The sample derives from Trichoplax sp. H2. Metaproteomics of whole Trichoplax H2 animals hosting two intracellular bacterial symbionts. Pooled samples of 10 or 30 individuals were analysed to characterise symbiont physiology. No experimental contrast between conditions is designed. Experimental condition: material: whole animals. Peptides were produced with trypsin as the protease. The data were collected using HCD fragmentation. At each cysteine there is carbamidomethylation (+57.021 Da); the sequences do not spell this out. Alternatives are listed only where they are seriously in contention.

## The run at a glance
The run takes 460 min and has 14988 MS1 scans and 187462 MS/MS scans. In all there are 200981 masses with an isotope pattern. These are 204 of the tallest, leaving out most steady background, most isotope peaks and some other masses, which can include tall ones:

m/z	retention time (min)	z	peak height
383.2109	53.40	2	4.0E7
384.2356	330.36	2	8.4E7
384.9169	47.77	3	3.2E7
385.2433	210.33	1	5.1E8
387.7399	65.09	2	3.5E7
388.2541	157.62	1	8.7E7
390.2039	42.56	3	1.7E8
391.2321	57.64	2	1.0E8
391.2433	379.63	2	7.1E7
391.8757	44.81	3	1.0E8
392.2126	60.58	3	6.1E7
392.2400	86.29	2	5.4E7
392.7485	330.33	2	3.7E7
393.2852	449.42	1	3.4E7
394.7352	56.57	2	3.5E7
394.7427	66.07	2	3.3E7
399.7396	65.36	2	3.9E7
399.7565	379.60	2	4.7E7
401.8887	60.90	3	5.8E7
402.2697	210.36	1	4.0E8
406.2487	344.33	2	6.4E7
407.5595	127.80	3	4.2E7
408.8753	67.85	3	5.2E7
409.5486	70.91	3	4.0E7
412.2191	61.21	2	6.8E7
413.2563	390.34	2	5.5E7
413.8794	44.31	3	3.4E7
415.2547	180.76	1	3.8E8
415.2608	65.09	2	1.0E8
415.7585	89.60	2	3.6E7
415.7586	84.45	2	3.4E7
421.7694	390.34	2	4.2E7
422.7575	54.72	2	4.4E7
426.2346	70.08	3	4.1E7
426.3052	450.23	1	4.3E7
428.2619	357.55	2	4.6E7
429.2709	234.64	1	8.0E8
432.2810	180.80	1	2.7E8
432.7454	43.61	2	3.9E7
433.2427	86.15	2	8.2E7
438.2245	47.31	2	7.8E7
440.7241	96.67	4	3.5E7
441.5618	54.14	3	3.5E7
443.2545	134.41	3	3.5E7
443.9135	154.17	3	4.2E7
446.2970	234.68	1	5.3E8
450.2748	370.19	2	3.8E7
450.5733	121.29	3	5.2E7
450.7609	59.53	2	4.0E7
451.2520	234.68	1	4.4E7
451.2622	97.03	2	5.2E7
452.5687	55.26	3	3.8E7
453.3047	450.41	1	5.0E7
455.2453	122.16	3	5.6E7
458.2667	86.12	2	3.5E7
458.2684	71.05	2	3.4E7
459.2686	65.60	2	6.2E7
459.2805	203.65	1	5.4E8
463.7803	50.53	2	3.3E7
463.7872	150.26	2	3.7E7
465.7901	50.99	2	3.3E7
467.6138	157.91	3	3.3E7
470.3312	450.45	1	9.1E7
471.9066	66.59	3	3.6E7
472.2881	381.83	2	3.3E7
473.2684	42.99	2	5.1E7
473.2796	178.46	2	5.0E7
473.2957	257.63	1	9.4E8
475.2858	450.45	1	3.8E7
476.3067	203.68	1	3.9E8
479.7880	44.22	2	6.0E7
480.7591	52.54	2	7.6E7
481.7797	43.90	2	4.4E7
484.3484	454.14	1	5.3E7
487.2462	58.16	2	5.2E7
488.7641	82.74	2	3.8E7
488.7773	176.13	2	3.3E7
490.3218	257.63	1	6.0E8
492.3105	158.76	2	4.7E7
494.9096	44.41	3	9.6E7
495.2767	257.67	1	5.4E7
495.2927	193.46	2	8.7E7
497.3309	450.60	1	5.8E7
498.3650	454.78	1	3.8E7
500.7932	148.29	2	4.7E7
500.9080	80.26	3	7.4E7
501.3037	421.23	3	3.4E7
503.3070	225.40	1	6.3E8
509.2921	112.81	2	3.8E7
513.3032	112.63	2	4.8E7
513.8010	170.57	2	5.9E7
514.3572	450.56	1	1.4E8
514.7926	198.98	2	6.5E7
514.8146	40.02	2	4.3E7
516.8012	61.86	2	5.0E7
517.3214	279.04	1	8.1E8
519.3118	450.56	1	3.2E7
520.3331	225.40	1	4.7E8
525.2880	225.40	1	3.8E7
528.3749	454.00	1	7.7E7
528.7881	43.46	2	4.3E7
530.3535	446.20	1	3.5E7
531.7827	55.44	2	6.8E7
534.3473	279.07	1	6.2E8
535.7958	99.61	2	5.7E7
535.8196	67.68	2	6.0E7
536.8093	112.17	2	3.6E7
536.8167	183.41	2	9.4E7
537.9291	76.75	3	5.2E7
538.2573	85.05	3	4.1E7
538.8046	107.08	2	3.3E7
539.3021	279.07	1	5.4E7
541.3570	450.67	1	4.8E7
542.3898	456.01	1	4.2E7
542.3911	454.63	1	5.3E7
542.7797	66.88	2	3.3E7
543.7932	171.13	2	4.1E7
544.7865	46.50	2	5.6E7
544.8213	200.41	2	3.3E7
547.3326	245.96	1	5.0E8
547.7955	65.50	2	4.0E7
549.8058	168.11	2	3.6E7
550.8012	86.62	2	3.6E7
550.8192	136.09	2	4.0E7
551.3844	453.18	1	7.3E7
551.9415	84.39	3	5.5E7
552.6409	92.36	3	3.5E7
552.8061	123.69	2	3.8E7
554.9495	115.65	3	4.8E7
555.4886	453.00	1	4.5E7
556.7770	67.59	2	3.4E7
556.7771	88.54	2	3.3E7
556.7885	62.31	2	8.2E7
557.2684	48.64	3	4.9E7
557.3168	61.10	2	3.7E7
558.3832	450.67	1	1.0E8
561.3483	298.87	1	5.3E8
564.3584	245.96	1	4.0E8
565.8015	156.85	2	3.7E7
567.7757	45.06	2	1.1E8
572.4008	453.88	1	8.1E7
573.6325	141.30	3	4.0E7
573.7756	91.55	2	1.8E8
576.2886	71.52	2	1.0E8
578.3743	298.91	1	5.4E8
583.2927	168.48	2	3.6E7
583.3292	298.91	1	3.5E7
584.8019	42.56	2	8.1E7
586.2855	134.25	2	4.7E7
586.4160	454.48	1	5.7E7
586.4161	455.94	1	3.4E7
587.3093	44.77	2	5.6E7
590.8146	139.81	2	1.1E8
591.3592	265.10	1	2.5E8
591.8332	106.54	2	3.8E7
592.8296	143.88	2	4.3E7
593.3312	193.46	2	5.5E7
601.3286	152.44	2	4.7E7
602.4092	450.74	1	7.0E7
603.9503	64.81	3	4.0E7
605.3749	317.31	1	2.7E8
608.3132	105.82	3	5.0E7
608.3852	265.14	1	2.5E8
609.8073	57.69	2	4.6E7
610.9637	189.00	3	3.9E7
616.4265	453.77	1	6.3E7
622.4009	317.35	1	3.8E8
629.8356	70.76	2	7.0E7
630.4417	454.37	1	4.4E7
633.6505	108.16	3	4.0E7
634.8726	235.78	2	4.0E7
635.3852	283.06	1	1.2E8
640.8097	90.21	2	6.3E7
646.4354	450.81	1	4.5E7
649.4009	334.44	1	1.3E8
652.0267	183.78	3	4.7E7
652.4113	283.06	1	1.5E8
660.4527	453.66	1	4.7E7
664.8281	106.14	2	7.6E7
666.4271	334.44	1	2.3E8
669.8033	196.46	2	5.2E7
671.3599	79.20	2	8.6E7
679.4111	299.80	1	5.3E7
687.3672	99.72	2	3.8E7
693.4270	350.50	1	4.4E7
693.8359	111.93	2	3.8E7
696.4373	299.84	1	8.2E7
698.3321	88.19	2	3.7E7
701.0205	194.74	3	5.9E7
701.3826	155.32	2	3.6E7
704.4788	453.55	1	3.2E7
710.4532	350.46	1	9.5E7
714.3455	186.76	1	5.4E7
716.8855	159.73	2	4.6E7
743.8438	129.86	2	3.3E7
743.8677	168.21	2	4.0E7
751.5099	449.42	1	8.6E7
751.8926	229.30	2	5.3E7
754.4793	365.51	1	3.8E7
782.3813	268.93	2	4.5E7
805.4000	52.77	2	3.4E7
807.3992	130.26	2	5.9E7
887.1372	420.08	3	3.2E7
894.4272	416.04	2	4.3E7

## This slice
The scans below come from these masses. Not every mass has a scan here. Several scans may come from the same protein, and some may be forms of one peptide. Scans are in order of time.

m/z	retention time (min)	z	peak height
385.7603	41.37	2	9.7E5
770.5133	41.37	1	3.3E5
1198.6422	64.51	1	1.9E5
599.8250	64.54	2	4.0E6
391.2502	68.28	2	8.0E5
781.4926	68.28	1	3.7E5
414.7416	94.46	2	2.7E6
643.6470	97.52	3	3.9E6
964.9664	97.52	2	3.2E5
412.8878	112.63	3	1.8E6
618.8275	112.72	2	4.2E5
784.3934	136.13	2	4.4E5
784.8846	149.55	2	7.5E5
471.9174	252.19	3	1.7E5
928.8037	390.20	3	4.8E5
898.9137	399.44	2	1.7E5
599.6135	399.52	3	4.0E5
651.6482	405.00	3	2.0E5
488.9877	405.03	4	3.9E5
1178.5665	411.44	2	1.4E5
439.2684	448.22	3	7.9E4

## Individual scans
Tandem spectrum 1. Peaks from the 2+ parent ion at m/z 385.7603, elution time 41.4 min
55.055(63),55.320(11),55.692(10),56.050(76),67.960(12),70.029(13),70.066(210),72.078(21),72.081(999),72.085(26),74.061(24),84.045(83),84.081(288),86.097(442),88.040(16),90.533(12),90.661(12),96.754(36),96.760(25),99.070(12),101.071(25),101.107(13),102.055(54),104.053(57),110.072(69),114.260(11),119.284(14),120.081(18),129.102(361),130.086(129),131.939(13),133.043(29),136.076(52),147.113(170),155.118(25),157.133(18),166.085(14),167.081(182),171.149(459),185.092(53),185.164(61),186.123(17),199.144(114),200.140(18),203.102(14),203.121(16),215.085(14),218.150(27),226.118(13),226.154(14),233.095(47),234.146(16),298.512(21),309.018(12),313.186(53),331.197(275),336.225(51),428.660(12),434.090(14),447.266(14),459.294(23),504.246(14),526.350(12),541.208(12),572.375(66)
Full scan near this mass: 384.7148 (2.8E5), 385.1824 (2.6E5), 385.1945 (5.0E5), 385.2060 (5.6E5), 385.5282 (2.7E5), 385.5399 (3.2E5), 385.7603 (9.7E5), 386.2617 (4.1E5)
Marked peaks: 147.11 = y1 +K, 234.15 = y2 +S, 331.20 = y3 +P, 459.29 = y4 +K, 572.38 = y5 +L, 336.23 = y6²⁺ +V, 199.14 = b2 +VV, 129.10 = y1-H2O, 130.09 = y1-NH3, 313.19 = y3-H2O, 171.15 = a2, 167.08 = PS-H2O internal, 185.09 = PS internal, 226.15 = KP internal, 70.07 = Imm-P, 72.08 = Imm-V, 84.08 = Imm-K-NH3, 86.10 = Imm-L/I, 101.11 = Imm-K
Sequence: VVLKPSK - 99%
Source protein: Enoyl reductase (ER) domain-containing protein (TRIADDRAFT_38130, B3S5J1, Trichoplax adhaerens)

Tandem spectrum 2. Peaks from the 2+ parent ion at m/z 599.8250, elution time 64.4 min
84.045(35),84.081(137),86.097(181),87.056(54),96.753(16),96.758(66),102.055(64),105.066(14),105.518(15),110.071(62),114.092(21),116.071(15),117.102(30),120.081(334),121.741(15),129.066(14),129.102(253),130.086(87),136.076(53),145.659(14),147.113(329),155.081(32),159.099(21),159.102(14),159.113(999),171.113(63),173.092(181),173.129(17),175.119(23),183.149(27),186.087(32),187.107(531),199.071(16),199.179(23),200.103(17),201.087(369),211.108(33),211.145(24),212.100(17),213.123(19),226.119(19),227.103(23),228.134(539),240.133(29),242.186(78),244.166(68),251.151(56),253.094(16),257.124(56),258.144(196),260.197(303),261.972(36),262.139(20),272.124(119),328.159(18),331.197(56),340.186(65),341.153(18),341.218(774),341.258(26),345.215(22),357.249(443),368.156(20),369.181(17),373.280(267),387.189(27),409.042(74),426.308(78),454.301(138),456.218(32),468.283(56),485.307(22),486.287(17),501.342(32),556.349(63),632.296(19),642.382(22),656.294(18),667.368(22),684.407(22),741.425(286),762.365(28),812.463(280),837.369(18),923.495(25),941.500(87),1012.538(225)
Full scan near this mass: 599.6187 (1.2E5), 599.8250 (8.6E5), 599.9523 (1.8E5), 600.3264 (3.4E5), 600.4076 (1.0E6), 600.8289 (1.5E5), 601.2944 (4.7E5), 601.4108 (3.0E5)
Marked peaks: 147.11 = y1 +K, 260.20 = y2 +L, 357.25 = y3 +P, 812.46 = y8, 941.50 = y9 +E, 1012.54 = y10 +A, 187.11 = b2 +SV, 258.14 = b3 +A, 387.19 = b4 +E, 129.10 = y1-H2O, 130.09 = y1-NH3, 242.19 = y2-H2O, 923.50 = y9-H2O, 240.13 = b3-H2O, 159.11 = a2, 171.11 = VA internal, 173.09 = AE-CO internal, 183.15 = PL-CO internal, 186.09 = NA internal, 201.09 = AE internal, 211.15 = PL internal, 84.05 = Imm-E-H2O, 84.08 = Imm-K-NH3, 86.10 = Imm-L/I, 87.06 = Imm-N, 102.06 = Imm-E
Sequence: SVAENGNAVPLK - 99%
Source protein: Spondin domain-containing protein (TRIADDRAFT_52699, B3RJW3, Trichoplax adhaerens)

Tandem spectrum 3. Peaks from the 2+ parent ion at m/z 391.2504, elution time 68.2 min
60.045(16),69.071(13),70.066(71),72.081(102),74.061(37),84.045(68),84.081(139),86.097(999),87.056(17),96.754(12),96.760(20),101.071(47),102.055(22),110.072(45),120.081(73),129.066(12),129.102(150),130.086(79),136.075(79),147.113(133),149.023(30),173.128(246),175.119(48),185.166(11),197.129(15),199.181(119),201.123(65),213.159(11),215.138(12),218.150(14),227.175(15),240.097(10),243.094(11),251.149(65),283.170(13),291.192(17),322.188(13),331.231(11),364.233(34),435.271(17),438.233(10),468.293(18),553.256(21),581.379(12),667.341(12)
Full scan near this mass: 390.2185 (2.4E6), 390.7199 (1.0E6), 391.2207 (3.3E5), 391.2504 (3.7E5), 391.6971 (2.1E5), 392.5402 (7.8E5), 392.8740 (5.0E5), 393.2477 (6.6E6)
Marked peaks: 147.11 = y1 +K, 218.15 = y2 +A, 331.23 = y3 +L, 468.29 = y4 +H, 581.38 = y5 +I, 291.19 = y5²⁺, 201.12 = b2 +SL, 129.10 = y1-H2O, 130.09 = y1-NH3, 60.05 = a1, 173.13 = a2, 199.18 = LI-CO internal, 227.18 = LI internal, 251.15 = IH internal, 322.19 = HLA internal, 364.23 = LIH internal, 435.27 = IHLA internal, 84.08 = Imm-K-NH3, 86.10 = Imm-L/I, 110.07 = Imm-H
Sequence: SLIHLAK - 98%
Source protein: Enoyl reductase (ER) domain-containing protein (TRIADDRAFT_38130, B3S5J1, Trichoplax adhaerens)

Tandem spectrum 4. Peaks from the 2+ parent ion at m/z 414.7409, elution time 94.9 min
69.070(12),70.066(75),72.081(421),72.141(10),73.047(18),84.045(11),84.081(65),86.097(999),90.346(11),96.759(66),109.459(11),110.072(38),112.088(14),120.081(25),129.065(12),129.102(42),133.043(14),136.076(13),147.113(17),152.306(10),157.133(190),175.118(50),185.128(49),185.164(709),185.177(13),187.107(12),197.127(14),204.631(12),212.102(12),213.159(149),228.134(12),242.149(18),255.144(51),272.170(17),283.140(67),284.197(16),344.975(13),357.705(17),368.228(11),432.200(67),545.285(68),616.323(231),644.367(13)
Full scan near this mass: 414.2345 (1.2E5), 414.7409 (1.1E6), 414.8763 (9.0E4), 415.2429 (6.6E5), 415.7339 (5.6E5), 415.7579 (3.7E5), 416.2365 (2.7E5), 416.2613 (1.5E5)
Marked peaks: 175.12 = y1 +R, 272.17 = y2 +P, 432.20 = y3 +C, 545.29 = y4 +L, 616.32 = y5 +A, 213.16 = b2 +VI, 284.20 = b3 +A, 255.14 = y2-NH3, 185.16 = a2, 157.13 = IA-CO internal, 185.13 = IA internal, 70.07 = Imm-P, 72.08 = Imm-V, 86.10 = Imm-L/I, 112.09 = Imm-R-NH3, 133.04 = Imm-C(cam)
Sequence: VIALCPR - 99%
Source protein: Enoyl reductase (ER) domain-containing protein (TRIADDRAFT_38130, B3S5J1, Trichoplax adhaerens)

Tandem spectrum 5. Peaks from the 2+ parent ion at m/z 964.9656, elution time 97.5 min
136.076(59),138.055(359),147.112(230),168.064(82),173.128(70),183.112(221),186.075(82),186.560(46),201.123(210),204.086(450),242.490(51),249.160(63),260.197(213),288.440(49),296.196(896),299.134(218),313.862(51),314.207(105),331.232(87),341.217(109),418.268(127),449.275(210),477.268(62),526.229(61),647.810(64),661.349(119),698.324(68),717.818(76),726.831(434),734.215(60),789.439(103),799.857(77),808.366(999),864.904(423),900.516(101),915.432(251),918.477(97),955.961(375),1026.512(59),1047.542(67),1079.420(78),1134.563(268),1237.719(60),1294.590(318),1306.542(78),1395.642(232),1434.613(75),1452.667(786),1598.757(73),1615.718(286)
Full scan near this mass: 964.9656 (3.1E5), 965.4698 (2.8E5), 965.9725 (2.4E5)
Marked peaks: 147.11 = y1 +K, 260.20 = y2 +L, 331.23 = y3 +A, 418.27 = y4 +S, 661.35 = y6 +NE, 789.44 = y7 +K, 918.48 = y8 +E, 1047.54 = y9 +E, 1134.56 = y10 +S, 1294.59 = y11 +C, 647.81 = y11²⁺, 1395.64 = y12 +T, 698.32 = y12²⁺, 1452.67 = y13 +G, 726.83 = y13²⁺, 1615.72 = y14 +Y, 808.37 = y14²⁺, 864.90 = y15²⁺ +L, 915.43 = y16²⁺ +T, 201.12 = b2 +VT, 314.21 = b3 +L, 477.27 = b4 +Y, 799.86 = b14²⁺, 717.82 = y13-H2O²⁺, 183.11 = b2-H2O, 296.20 = b3-H2O, 173.13 = a2, 449.28 = a4, 955.96 = precursor-H2O²⁺, 136.08 = Imm-Y
Sequence: VTLYGTCSEEKNESALK - 99%
Source protein: Enoyl reductase (ER) domain-containing protein (TRIADDRAFT_38130, B3S5J1, Trichoplax adhaerens)

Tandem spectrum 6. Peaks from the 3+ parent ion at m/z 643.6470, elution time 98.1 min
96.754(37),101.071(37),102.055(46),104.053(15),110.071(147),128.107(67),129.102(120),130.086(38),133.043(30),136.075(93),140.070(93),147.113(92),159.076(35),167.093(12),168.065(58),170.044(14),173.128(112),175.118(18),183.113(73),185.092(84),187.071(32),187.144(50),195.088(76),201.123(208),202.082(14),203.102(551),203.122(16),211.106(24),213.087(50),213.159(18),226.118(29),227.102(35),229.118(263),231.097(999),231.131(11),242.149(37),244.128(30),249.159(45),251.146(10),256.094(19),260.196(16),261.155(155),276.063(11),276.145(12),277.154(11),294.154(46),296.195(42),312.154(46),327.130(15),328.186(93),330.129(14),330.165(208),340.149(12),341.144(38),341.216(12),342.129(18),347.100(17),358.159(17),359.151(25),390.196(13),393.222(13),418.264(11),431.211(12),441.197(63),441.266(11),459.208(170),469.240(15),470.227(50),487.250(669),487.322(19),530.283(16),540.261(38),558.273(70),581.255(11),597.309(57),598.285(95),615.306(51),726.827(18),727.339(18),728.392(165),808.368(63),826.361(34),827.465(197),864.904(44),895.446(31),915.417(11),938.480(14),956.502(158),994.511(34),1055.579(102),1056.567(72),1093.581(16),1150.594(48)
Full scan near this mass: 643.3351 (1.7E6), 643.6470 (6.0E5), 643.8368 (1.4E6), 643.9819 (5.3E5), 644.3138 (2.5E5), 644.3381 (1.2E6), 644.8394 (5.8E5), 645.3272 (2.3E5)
Same neutral mass as scan 5, at another charge. Recurring here: scan 5's b2, y1, y2, y4, y13²⁺, y14²⁺, y15²⁺ and y16²⁺.
Marked peaks: 147.11 = y1 +K, 260.20 = y2 +L, 418.26 = y4 +SA, 726.83 = y13²⁺, 808.37 = y14²⁺ +Y, 864.90 = y15²⁺ +L, 915.42 = y16²⁺ +T, 201.12 = b2 +VT, 129.10 = y1-H2O, 130.09 = y1-NH3, 530.28 = y5-NH3, 183.11 = b2-H2O, 296.20 = b3-H2O, 826.36 = b15-H2O²⁺, 173.13 = a2, 102.06 = Imm-E, 133.04 = Imm-C(cam), 136.08 = Imm-Y
Sequence: VTLYGTCSEEKNESALK - 90%
Source protein: Enoyl reductase (ER) domain-containing protein (TRIADDRAFT_38130, B3S5J1, Trichoplax adhaerens)
Probable second peptide in the scan: TEVEVIQPENK/2 at m/z 643.34, with 231.10 = b2, 261.16 = y2, 330.17 = b3, 390.20 = y3, 459.21 = b4, 487.25 = y4, 558.27 = b5, 615.31 = y5, 728.39 = y6, 956.50 = y8

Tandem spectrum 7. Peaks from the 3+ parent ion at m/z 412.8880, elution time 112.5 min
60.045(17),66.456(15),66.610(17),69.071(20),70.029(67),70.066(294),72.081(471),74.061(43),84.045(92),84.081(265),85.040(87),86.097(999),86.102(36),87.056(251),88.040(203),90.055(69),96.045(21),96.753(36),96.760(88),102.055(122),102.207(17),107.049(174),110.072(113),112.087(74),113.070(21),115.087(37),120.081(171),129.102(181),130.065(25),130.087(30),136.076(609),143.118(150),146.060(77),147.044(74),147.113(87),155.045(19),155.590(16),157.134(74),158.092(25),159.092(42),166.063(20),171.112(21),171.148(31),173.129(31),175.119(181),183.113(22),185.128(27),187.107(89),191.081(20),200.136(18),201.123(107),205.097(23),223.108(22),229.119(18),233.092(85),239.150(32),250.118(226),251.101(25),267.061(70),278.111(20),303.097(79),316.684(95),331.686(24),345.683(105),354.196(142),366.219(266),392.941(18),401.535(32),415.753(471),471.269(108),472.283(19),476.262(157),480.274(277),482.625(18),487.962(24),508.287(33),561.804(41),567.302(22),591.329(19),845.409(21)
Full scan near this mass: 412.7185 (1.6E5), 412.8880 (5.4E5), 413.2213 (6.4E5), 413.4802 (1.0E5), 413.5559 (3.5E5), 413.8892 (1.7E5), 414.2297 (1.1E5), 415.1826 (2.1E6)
Marked peaks: 175.12 = y1 +R, 476.26 = y4 +PFG, 316.68 = y5²⁺ +R, 366.22 = y6²⁺ +V, 415.75 = y7²⁺ +V, 480.27 = y8²⁺ +E, 561.80 = y9²⁺ +Y, 278.11 = b2 +NY, 158.09 = y1-NH3, 471.27 = y8-H2O²⁺, 87.06 = a1, 250.12 = a2, 201.12 = EV-CO internal, 205.10 = FG internal, 229.12 = EV internal, 70.07 = Imm-P, 72.08 = Imm-V, 84.05 = Imm-E-H2O, 102.06 = Imm-E, 112.09 = Imm-R-NH3, 120.08 = Imm-F, 136.08 = Imm-Y
Sequence: NYEVVRPFGR - 99%
Source protein: Enoyl reductase (ER) domain-containing protein (TRIADDRAFT_38130, B3S5J1, Trichoplax adhaerens)

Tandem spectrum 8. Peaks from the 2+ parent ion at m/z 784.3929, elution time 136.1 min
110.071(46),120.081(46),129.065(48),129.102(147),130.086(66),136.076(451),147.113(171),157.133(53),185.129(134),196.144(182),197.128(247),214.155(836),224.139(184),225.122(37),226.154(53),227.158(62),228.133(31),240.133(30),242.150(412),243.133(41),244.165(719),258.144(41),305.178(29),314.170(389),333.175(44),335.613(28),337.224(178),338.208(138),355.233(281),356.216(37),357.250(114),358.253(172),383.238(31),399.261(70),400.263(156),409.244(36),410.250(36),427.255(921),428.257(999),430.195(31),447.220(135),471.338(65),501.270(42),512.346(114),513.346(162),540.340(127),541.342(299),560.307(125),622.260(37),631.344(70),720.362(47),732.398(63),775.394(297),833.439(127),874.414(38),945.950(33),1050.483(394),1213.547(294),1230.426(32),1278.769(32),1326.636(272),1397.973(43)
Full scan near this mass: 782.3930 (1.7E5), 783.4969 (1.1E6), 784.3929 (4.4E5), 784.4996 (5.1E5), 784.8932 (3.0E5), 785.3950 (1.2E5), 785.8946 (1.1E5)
Marked peaks: 147.11 = y1 +K, 333.18 = y3 +GE, 447.22 = y4 +N, 560.31 = y5 +I, 631.34 = y6 +A, 732.40 = y7 +T, 833.44 = y8 +T, 1050.48 = y10 +GC, 1213.55 = y11 +Y, 1326.64 = y12 +L, 720.36 = y13²⁺ +I, 242.15 = b2 +QI, 355.23 = b3 +L, 129.10 = y1-H2O, 130.09 = y1-NH3, 258.14 = y2-H2O, 430.20 = y4-NH3, 224.14 = b2-H2O, 225.12 = b2-NH3, 337.22 = b3-H2O, 338.21 = b3-NH3, 501.27 = b4-NH3, 214.16 = a2, 775.39 = precursor-H2O²⁺, 157.13 = AI-CO internal, 185.13 = AI internal, 228.13 = IN internal, 136.08 = Imm-Y
Sequence: QILYGCTTAINGEK - 99%
Source protein: Enoyl reductase (ER) domain-containing protein (TRIADDRAFT_38130, B3S5J1, Trichoplax adhaerens)

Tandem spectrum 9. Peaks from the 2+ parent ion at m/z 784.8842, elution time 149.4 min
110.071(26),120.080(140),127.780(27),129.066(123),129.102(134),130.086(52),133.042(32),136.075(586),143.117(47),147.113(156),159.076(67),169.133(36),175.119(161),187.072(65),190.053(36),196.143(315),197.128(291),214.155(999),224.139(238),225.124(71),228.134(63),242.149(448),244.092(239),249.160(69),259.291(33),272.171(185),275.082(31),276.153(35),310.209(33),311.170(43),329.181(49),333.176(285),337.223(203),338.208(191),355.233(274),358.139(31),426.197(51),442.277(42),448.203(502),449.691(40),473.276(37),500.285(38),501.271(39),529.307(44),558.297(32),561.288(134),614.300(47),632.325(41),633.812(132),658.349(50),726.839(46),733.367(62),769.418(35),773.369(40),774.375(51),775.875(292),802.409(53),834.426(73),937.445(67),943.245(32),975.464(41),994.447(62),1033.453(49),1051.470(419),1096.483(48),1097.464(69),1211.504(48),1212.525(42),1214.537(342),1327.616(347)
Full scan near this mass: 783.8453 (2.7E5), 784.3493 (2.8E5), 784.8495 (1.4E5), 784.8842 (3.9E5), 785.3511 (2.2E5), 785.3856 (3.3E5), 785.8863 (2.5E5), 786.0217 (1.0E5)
Relative to scan 8, this peptide measures about 0.98 Da heavier. Shared peaks include that scan's b2, b3, y1 and y3. Moved by the same mass: that scan's y4 to 448.20, y5 to 561.29, y6 to 632.33, y7 to 733.37, y8 to 834.43.
Marked peaks: 147.11 = y1 +K, 276.15 = y2 +E, 333.18 = y3 +G, 448.20 = y4 +N[Deamidated], 561.29 = y5 +I, 632.33 = y6 +A, 733.37 = y7 +T, 834.43 = y8 +T, 994.45 = y9 +C, 1051.47 = y10 +G, 1214.54 = y11 +Y, 1327.62 = y12 +L, 242.15 = b2 +QI, 355.23 = b3 +L, 937.45 = b8, 129.10 = y1-H2O, 130.09 = y1-NH3, 1033.45 = y10-H2O, 224.14 = b2-H2O, 225.12 = b2-NH3, 337.22 = b3-H2O, 338.21 = b3-NH3, 500.29 = b4-H2O, 501.27 = b4-NH3, 558.30 = b5-NH3, 214.16 = a2, 775.88 = precursor-H2O²⁺, 159.08 = GE-CO internal, 187.07 = GE internal, 133.04 = Imm-C(cam), 136.08 = Imm-Y
Sequence: QILYGCTTAIN[Deamidated]GEK - 99%
Source protein: Enoyl reductase (ER) domain-containing protein (TRIADDRAFT_38130, B3S5J1, Trichoplax adhaerens)

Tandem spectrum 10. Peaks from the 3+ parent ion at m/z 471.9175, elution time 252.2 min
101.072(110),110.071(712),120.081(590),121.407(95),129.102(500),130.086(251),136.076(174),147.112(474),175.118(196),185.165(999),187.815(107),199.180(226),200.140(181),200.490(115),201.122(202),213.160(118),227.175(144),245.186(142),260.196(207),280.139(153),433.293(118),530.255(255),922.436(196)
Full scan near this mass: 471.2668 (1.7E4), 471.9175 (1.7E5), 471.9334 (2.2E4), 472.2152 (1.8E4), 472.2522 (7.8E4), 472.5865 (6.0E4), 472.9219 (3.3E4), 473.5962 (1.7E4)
Marked peaks: none made
Sequence: no reliable match

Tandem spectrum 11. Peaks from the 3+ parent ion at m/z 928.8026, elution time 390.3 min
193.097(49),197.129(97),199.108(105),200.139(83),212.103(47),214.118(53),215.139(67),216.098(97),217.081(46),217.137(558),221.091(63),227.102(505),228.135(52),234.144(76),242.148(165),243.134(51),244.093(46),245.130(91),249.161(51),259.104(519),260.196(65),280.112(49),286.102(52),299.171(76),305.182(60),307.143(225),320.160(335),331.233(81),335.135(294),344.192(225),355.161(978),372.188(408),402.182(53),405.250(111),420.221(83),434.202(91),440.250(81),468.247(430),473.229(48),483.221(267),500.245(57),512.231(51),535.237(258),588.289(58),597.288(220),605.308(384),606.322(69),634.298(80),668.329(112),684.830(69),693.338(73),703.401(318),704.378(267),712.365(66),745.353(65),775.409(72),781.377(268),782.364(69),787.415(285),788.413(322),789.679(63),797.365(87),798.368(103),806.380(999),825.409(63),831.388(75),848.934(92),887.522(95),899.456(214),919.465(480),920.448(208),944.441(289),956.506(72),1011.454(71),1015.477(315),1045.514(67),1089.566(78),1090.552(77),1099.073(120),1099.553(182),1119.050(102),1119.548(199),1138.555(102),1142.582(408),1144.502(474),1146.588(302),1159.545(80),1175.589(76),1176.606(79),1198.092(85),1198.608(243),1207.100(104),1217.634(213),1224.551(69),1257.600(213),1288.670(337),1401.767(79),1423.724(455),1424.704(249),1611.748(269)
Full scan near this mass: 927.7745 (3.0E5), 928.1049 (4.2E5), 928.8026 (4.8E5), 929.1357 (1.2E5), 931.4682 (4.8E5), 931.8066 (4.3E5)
Marked peaks: 307.14 = y2 +CK, 420.22 = y3 +L, 605.31 = y5 +GQ, 704.38 = y6 +V, 775.41 = y7 +A, 919.47 = y9 +GS, 1089.57 = y11 +GI, 1146.59 = y12 +G, 1217.63 = y13 +A, 1288.67 = y14 +A, 1401.77 = y15 +I, 1099.07 = y22²⁺, 1142.58 = y23²⁺ +S, 899.46 = y27³⁺, 259.10 = b3 +SGN, 372.19 = b4 +L, 500.25 = b5 +Q, 588.29 = y5-NH3, 1090.55 = y22-NH3²⁺, 1198.09 = y24-NH3²⁺, 355.16 = b4-NH3, 483.22 = b5-NH3, 344.19 = a4, 216.10 = GSA internal, 228.14 = GGI internal, 299.17 = GQL internal, 402.18 = QLC internal
Sequence: SGNLQSGQTVLCHIAAGGIGSAVGQLCK as its M+1 isotope - 95%
Source protein: Enoyl reductase (ER) domain-containing protein (TRIADDRAFT_38130, B3S5J1, Trichoplax adhaerens)

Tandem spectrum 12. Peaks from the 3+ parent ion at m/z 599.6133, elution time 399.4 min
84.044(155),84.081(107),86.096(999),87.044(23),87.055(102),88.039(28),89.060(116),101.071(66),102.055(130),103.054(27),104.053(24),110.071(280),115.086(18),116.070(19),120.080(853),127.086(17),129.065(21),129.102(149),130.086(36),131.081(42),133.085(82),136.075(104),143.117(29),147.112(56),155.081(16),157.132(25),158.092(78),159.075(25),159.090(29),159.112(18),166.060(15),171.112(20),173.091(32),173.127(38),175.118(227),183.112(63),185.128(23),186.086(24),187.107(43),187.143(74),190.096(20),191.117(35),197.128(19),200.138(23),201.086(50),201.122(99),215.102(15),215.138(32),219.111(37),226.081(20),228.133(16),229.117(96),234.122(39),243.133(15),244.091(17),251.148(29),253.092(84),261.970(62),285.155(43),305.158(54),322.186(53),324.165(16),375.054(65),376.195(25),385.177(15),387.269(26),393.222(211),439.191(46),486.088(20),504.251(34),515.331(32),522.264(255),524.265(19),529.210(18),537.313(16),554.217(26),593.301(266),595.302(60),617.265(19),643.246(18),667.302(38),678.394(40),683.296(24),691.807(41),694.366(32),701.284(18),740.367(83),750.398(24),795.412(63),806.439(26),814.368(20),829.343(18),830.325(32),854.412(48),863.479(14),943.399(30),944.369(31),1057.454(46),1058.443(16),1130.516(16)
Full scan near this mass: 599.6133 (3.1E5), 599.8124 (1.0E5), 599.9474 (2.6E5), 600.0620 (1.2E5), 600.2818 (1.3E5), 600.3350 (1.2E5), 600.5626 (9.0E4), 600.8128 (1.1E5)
Marked peaks: 175.12 = y1 +R, 322.19 = y2 +F, 393.22 = y3 +A, 522.26 = y4 +E, 593.30 = y5 +A, 740.37 = y6 +F, 854.41 = y7 +N, 1130.52 = y9 +FE, 691.81 = y11²⁺ +HD, 229.12 = b2 +ID, 667.30 = b6, 814.37 = b7 +F, 1057.45 = b9 +EN, 158.09 = y1-NH3, 305.16 = y2-NH3, 376.20 = y3-NH3, 504.25 = y4-H2O, 683.30 = y11-NH3²⁺, 201.12 = a2, 159.11 = SV-CO internal, 173.09 = AE-CO internal, 187.11 = SV internal, 191.12 = FA-CO internal, 201.09 = AE internal, 219.11 = FA internal, 226.08 = EN-H2O internal, 244.09 = EN internal, 253.09 = HD internal, 324.17 = SVH internal, 439.19 = DSVH internal, 84.04 = Imm-E-H2O, 86.10 = Imm-L/I, 87.06 = Imm-N, 88.04 = Imm-D, 102.06 = Imm-E, 110.07 = Imm-H, 120.08 = Imm-F
Sequence: IDSVHDFENFAEAFR - 99%
Source protein: Enoyl reductase (ER) domain-containing protein (TRIADDRAFT_38130, B3S5J1, Trichoplax adhaerens)

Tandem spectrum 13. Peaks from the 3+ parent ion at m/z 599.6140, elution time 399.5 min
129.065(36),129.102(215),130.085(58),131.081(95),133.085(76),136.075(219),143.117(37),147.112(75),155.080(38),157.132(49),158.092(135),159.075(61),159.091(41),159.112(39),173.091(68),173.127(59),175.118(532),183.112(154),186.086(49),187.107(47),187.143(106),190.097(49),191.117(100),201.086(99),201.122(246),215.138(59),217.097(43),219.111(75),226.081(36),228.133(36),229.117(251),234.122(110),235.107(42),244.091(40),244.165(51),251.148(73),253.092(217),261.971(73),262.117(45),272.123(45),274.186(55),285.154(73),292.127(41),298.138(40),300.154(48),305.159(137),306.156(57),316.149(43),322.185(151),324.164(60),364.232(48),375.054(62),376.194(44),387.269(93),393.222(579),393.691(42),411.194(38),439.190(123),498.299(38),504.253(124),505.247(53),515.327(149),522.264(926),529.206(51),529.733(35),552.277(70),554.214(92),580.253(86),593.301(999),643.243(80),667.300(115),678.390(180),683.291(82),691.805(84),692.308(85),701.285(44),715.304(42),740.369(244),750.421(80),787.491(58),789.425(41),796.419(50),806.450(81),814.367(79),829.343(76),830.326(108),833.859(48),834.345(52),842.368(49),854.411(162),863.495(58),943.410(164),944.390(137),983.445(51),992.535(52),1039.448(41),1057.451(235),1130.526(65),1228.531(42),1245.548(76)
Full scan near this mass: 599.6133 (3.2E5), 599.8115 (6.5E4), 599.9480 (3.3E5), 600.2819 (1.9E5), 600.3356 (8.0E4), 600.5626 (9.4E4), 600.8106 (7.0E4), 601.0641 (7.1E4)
Same precursor as scan 12 and at about the same time. The peaks in common include scan 12's y2, y3, y4, y5, y6, y7, y9 and y11²⁺.
Marked peaks: 175.12 = y1 +R, 322.19 = y2 +F, 393.22 = y3 +A, 522.26 = y4 +E, 593.30 = y5 +A, 740.37 = y6 +F, 854.41 = y7 +N, 983.45 = y8 +E, 1130.53 = y9 +F, 1245.55 = y10 +D, 691.81 = y11²⁺ +H, 842.37 = y14²⁺ +DSV, 229.12 = b2 +ID, 316.15 = b3 +S, 552.28 = b5 +VH, 667.30 = b6 +D, 814.37 = b7 +F, 943.41 = b8 +E, 1057.45 = b9 +N, 158.09 = y1-NH3, 305.16 = y2-NH3, 376.19 = y3-NH3, 504.25 = y4-H2O, 1228.53 = y10-NH3, 683.29 = y11-NH3²⁺, 833.86 = y14-NH3²⁺, 298.14 = b3-H2O, 1039.45 = b9-H2O, 201.12 = a2, 159.11 = SV-CO internal, 173.09 = AE-CO internal, 187.11 = SV internal, 191.12 = FA-CO internal, 201.09 = AE internal, 219.11 = FA internal, 226.08 = EN-H2O internal, 234.12 = NF-CO internal, 244.09 = EN internal, 253.09 = HD internal, 262.12 = NF internal, 272.12 = AEA internal, 306.16 = SVH-H2O internal, 324.16 = SVH internal, 439.19 = DSVH internal, 692.31 = y11²⁺ 13C
Sequence: IDSVHDFENFAEAFR - 99%
Source protein: Enoyl reductase (ER) domain-containing protein (TRIADDRAFT_38130, B3S5J1, Trichoplax adhaerens)

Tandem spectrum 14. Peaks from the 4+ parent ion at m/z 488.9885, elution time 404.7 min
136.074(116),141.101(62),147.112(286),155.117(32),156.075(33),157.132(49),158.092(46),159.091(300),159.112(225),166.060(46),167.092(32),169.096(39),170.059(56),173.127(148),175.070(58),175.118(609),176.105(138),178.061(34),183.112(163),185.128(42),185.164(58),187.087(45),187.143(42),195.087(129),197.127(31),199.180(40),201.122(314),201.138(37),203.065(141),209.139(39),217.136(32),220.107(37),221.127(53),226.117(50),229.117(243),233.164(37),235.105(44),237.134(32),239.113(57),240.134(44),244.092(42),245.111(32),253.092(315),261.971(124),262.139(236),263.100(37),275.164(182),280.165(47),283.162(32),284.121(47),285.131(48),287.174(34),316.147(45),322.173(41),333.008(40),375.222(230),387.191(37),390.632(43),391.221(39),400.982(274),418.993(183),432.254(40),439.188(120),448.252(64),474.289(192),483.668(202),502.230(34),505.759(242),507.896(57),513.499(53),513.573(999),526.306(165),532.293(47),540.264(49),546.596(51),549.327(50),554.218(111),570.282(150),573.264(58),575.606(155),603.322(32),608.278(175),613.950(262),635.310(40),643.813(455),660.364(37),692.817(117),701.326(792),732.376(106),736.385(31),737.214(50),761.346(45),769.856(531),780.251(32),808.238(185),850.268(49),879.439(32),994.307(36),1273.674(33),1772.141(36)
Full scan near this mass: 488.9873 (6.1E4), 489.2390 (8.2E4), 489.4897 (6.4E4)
Against scan 13, the neutral mass is about 156.10 Da heavier. The peaks in common include scan 13's b2, b3 and y1. Shifted by that mass, divided by the ion's charge: that scan's y3 to 549.33 (y4 here), y11²⁺ to 769.86 (y12²⁺ here).
Marked peaks: 175.12 = y1 +R, 549.33 = y4 +AFR, 275.16 = y4²⁺, 505.76 = y8²⁺, 570.28 = y9²⁺ +E, 643.81 = y10²⁺ +F, 701.33 = y11²⁺ +D, 769.86 = y12²⁺ +H, 513.57 = y12³⁺, 546.60 = y13³⁺ +V, 575.61 = y14³⁺ +S, 613.95 = y15³⁺ +D, 229.12 = b2 +ID, 316.15 = b3 +S, 158.09 = y1-NH3, 532.29 = y4-NH3, 732.38 = y6-NH3, 879.44 = y7-NH3, 692.82 = y11-NH3²⁺, 761.35 = y12-NH3²⁺, 201.12 = a2, 175.07 = DS-CO internal, 203.07 = DS internal, 209.14 = VH-CO internal, 235.11 = DF-CO internal, 237.13 = VH internal, 244.09 = EN internal, 253.09 = HD internal, 263.10 = DF internal, 439.19 = DSVH internal
Sequence: IDSVHDFENFAEAFRR - 99%
Source protein: Enoyl reductase (ER) domain-containing protein (TRIADDRAFT_38130, B3S5J1, Trichoplax adhaerens)

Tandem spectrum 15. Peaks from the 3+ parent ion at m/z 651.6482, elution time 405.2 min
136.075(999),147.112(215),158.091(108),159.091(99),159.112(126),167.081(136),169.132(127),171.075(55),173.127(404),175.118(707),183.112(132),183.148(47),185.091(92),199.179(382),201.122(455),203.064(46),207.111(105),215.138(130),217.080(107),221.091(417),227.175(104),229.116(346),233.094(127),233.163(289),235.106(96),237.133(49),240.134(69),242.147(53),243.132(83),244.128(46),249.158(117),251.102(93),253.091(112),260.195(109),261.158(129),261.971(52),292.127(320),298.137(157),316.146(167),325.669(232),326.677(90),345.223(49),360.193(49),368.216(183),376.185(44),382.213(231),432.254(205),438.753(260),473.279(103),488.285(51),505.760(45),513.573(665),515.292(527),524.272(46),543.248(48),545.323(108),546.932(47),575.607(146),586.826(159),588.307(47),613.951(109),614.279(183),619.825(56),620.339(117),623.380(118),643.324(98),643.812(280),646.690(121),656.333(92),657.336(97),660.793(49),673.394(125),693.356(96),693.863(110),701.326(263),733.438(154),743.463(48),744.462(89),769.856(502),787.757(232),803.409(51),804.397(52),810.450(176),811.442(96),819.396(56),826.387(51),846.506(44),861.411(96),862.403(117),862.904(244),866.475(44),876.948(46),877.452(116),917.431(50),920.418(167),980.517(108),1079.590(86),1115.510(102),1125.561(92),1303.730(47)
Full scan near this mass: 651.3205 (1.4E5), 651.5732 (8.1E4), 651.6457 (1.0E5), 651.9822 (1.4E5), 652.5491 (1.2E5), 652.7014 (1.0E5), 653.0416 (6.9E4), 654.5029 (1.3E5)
The same neutral mass as scan 14, at another charge. The peaks in common include scan 14's b3, y1, y8²⁺, y10²⁺, y11²⁺, y12²⁺, y14³⁺ and y15³⁺.
Marked peaks: 175.12 = y1 +R, 505.76 = y8²⁺, 643.81 = y10²⁺ +FE, 701.33 = y11²⁺ +D, 769.86 = y12²⁺ +H, 819.40 = y13²⁺ +V, 862.90 = y14²⁺ +S, 575.61 = y14³⁺, 920.42 = y15²⁺ +D, 613.95 = y15³⁺, 229.12 = b2 +ID, 316.15 = b3 +S, 158.09 = y1-NH3, 298.14 = b3-H2O, 201.12 = a2
Sequence: IDSVHDFENFAEAFRR - 99%
Source protein: Enoyl reductase (ER) domain-containing protein (TRIADDRAFT_38130, B3S5J1, Trichoplax adhaerens)

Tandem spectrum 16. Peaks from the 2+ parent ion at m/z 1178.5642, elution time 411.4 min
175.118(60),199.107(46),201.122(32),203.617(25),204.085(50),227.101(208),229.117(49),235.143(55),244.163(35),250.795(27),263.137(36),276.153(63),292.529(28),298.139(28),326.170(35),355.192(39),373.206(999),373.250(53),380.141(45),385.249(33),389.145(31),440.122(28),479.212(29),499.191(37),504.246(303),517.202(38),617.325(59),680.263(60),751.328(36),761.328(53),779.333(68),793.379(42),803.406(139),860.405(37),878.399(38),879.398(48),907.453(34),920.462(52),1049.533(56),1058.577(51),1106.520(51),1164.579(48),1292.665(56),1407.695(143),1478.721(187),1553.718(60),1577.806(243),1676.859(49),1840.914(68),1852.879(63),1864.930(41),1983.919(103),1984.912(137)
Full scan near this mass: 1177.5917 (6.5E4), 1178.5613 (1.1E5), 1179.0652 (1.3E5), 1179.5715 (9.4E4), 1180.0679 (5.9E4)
Marked peaks: 276.15 = y2 +EK, 373.21 = y3 +P, 504.25 = y4 +M, 617.33 = y5 +L, 803.41 = y6 +W, 1049.53 = y8 +FV, 1164.58 = y9 +D, 1292.67 = y10 +K, 1407.70 = y11 +D, 1478.72 = y12 +A, 1577.81 = y13 +V, 1676.86 = y14 +V, 920.46 = y15²⁺ +Y, 517.20 = b5, 680.26 = b6 +Y, 779.33 = b7 +V, 878.40 = b8 +V, 1553.72 = b14, 1852.88 = b16 +WL, 1983.92 = b17 +M, 355.19 = y3-H2O, 499.19 = b5-H2O, 761.33 = b7-H2O, 199.11 = PE-CO internal, 227.10 = PE internal, 235.14 = YV-CO internal, 263.14 = YV internal, 380.14 = SEY internal, 479.21 = SEYV internal, 1984.91 = b17 13C
Sequence: GGWSEYVVADKDFVWLMPEK - 99%
Source protein: Enoyl reductase (ER) domain-containing protein (TRIADDRAFT_38130, B3S5J1, Trichoplax adhaerens)

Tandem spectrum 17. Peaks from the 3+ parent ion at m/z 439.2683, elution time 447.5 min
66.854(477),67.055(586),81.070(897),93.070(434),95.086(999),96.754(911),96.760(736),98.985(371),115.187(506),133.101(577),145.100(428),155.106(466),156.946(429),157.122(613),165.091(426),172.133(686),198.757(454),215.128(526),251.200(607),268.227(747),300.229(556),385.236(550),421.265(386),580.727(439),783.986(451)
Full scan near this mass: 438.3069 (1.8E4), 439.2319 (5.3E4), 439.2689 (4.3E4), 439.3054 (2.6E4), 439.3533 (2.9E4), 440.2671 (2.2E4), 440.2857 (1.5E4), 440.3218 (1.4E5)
Marked peaks: 421.27 = b8²⁺
Sequence: SGKKDIIVLNTK - 25% or another sequence or form - 75%
Source protein: Tyrosine specific protein phosphatases domain-containing protein (TRIADDRAFT_59685, B3S659, Trichoplax adhaerens), if the peptide is right

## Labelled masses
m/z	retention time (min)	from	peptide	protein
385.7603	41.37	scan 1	VVLKPSK	Enoyl reductase (ER) domain-containing protein (B3S5J1)
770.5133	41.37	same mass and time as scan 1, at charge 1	VVLKPSK	Enoyl reductase (ER) domain-containing protein (B3S5J1)
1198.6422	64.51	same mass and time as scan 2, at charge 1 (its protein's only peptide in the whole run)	SVAENGNAVPLK	Spondin domain-containing protein (B3RJW3) (rests on one peptide)
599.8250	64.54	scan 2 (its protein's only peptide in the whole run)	SVAENGNAVPLK	Spondin domain-containing protein (B3RJW3) (rests on one peptide)
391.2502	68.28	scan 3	SLIHLAK	Enoyl reductase (ER) domain-containing protein (B3S5J1)
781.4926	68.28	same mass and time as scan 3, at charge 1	SLIHLAK	Enoyl reductase (ER) domain-containing protein (B3S5J1)
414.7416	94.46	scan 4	VIALCPR	Enoyl reductase (ER) domain-containing protein (B3S5J1)
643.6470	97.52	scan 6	VTLYGTCSEEKNESALK	Enoyl reductase (ER) domain-containing protein (B3S5J1)
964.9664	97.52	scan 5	VTLYGTCSEEKNESALK	Enoyl reductase (ER) domain-containing protein (B3S5J1)
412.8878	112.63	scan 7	NYEVVRPFGR	Enoyl reductase (ER) domain-containing protein (B3S5J1)
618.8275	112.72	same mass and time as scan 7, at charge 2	NYEVVRPFGR	Enoyl reductase (ER) domain-containing protein (B3S5J1)
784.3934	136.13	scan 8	QILYGCTTAINGEK	Enoyl reductase (ER) domain-containing protein (B3S5J1)
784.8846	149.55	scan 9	QILYGCTTAIN[Deamidated]GEK	Enoyl reductase (ER) domain-containing protein (B3S5J1)
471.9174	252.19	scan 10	unknown	-
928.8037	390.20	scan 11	SGNLQSGQTVLCHIAAGGIGSAVGQLCK as its M+1 isotope	Enoyl reductase (ER) domain-containing protein (B3S5J1)
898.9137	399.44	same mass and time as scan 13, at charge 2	IDSVHDFENFAEAFR	Enoyl reductase (ER) domain-containing protein (B3S5J1)
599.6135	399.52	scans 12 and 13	IDSVHDFENFAEAFR	Enoyl reductase (ER) domain-containing protein (B3S5J1)
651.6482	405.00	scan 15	IDSVHDFENFAEAFRR	Enoyl reductase (ER) domain-containing protein (B3S5J1)
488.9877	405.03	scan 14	IDSVHDFENFAEAFRR	Enoyl reductase (ER) domain-containing protein (B3S5J1)
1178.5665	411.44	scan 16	GGWSEYVVADKDFVWLMPEK	Enoyl reductase (ER) domain-containing protein (B3S5J1)
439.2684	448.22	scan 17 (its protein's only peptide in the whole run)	SGKKDIIVLNTK (only a guess)	Tyrosine specific protein phosphatases domain-containing protein (B3S659), if the peptide is right (rests on one peptide)

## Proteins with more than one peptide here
- Scans 1, 3, 4, 5, 6, 7, 8, 9, 11, 12, 13, 14, 15 and 16: 10 peptides of Enoyl reductase (ER) domain-containing protein (TRIADDRAFT_38130, B3S5J1, Trichoplax adhaerens). These scans cover residues 92-118, 141-168, 173-189, 230-253, 255-261, 318-333 and 343-349 of its 354 residues.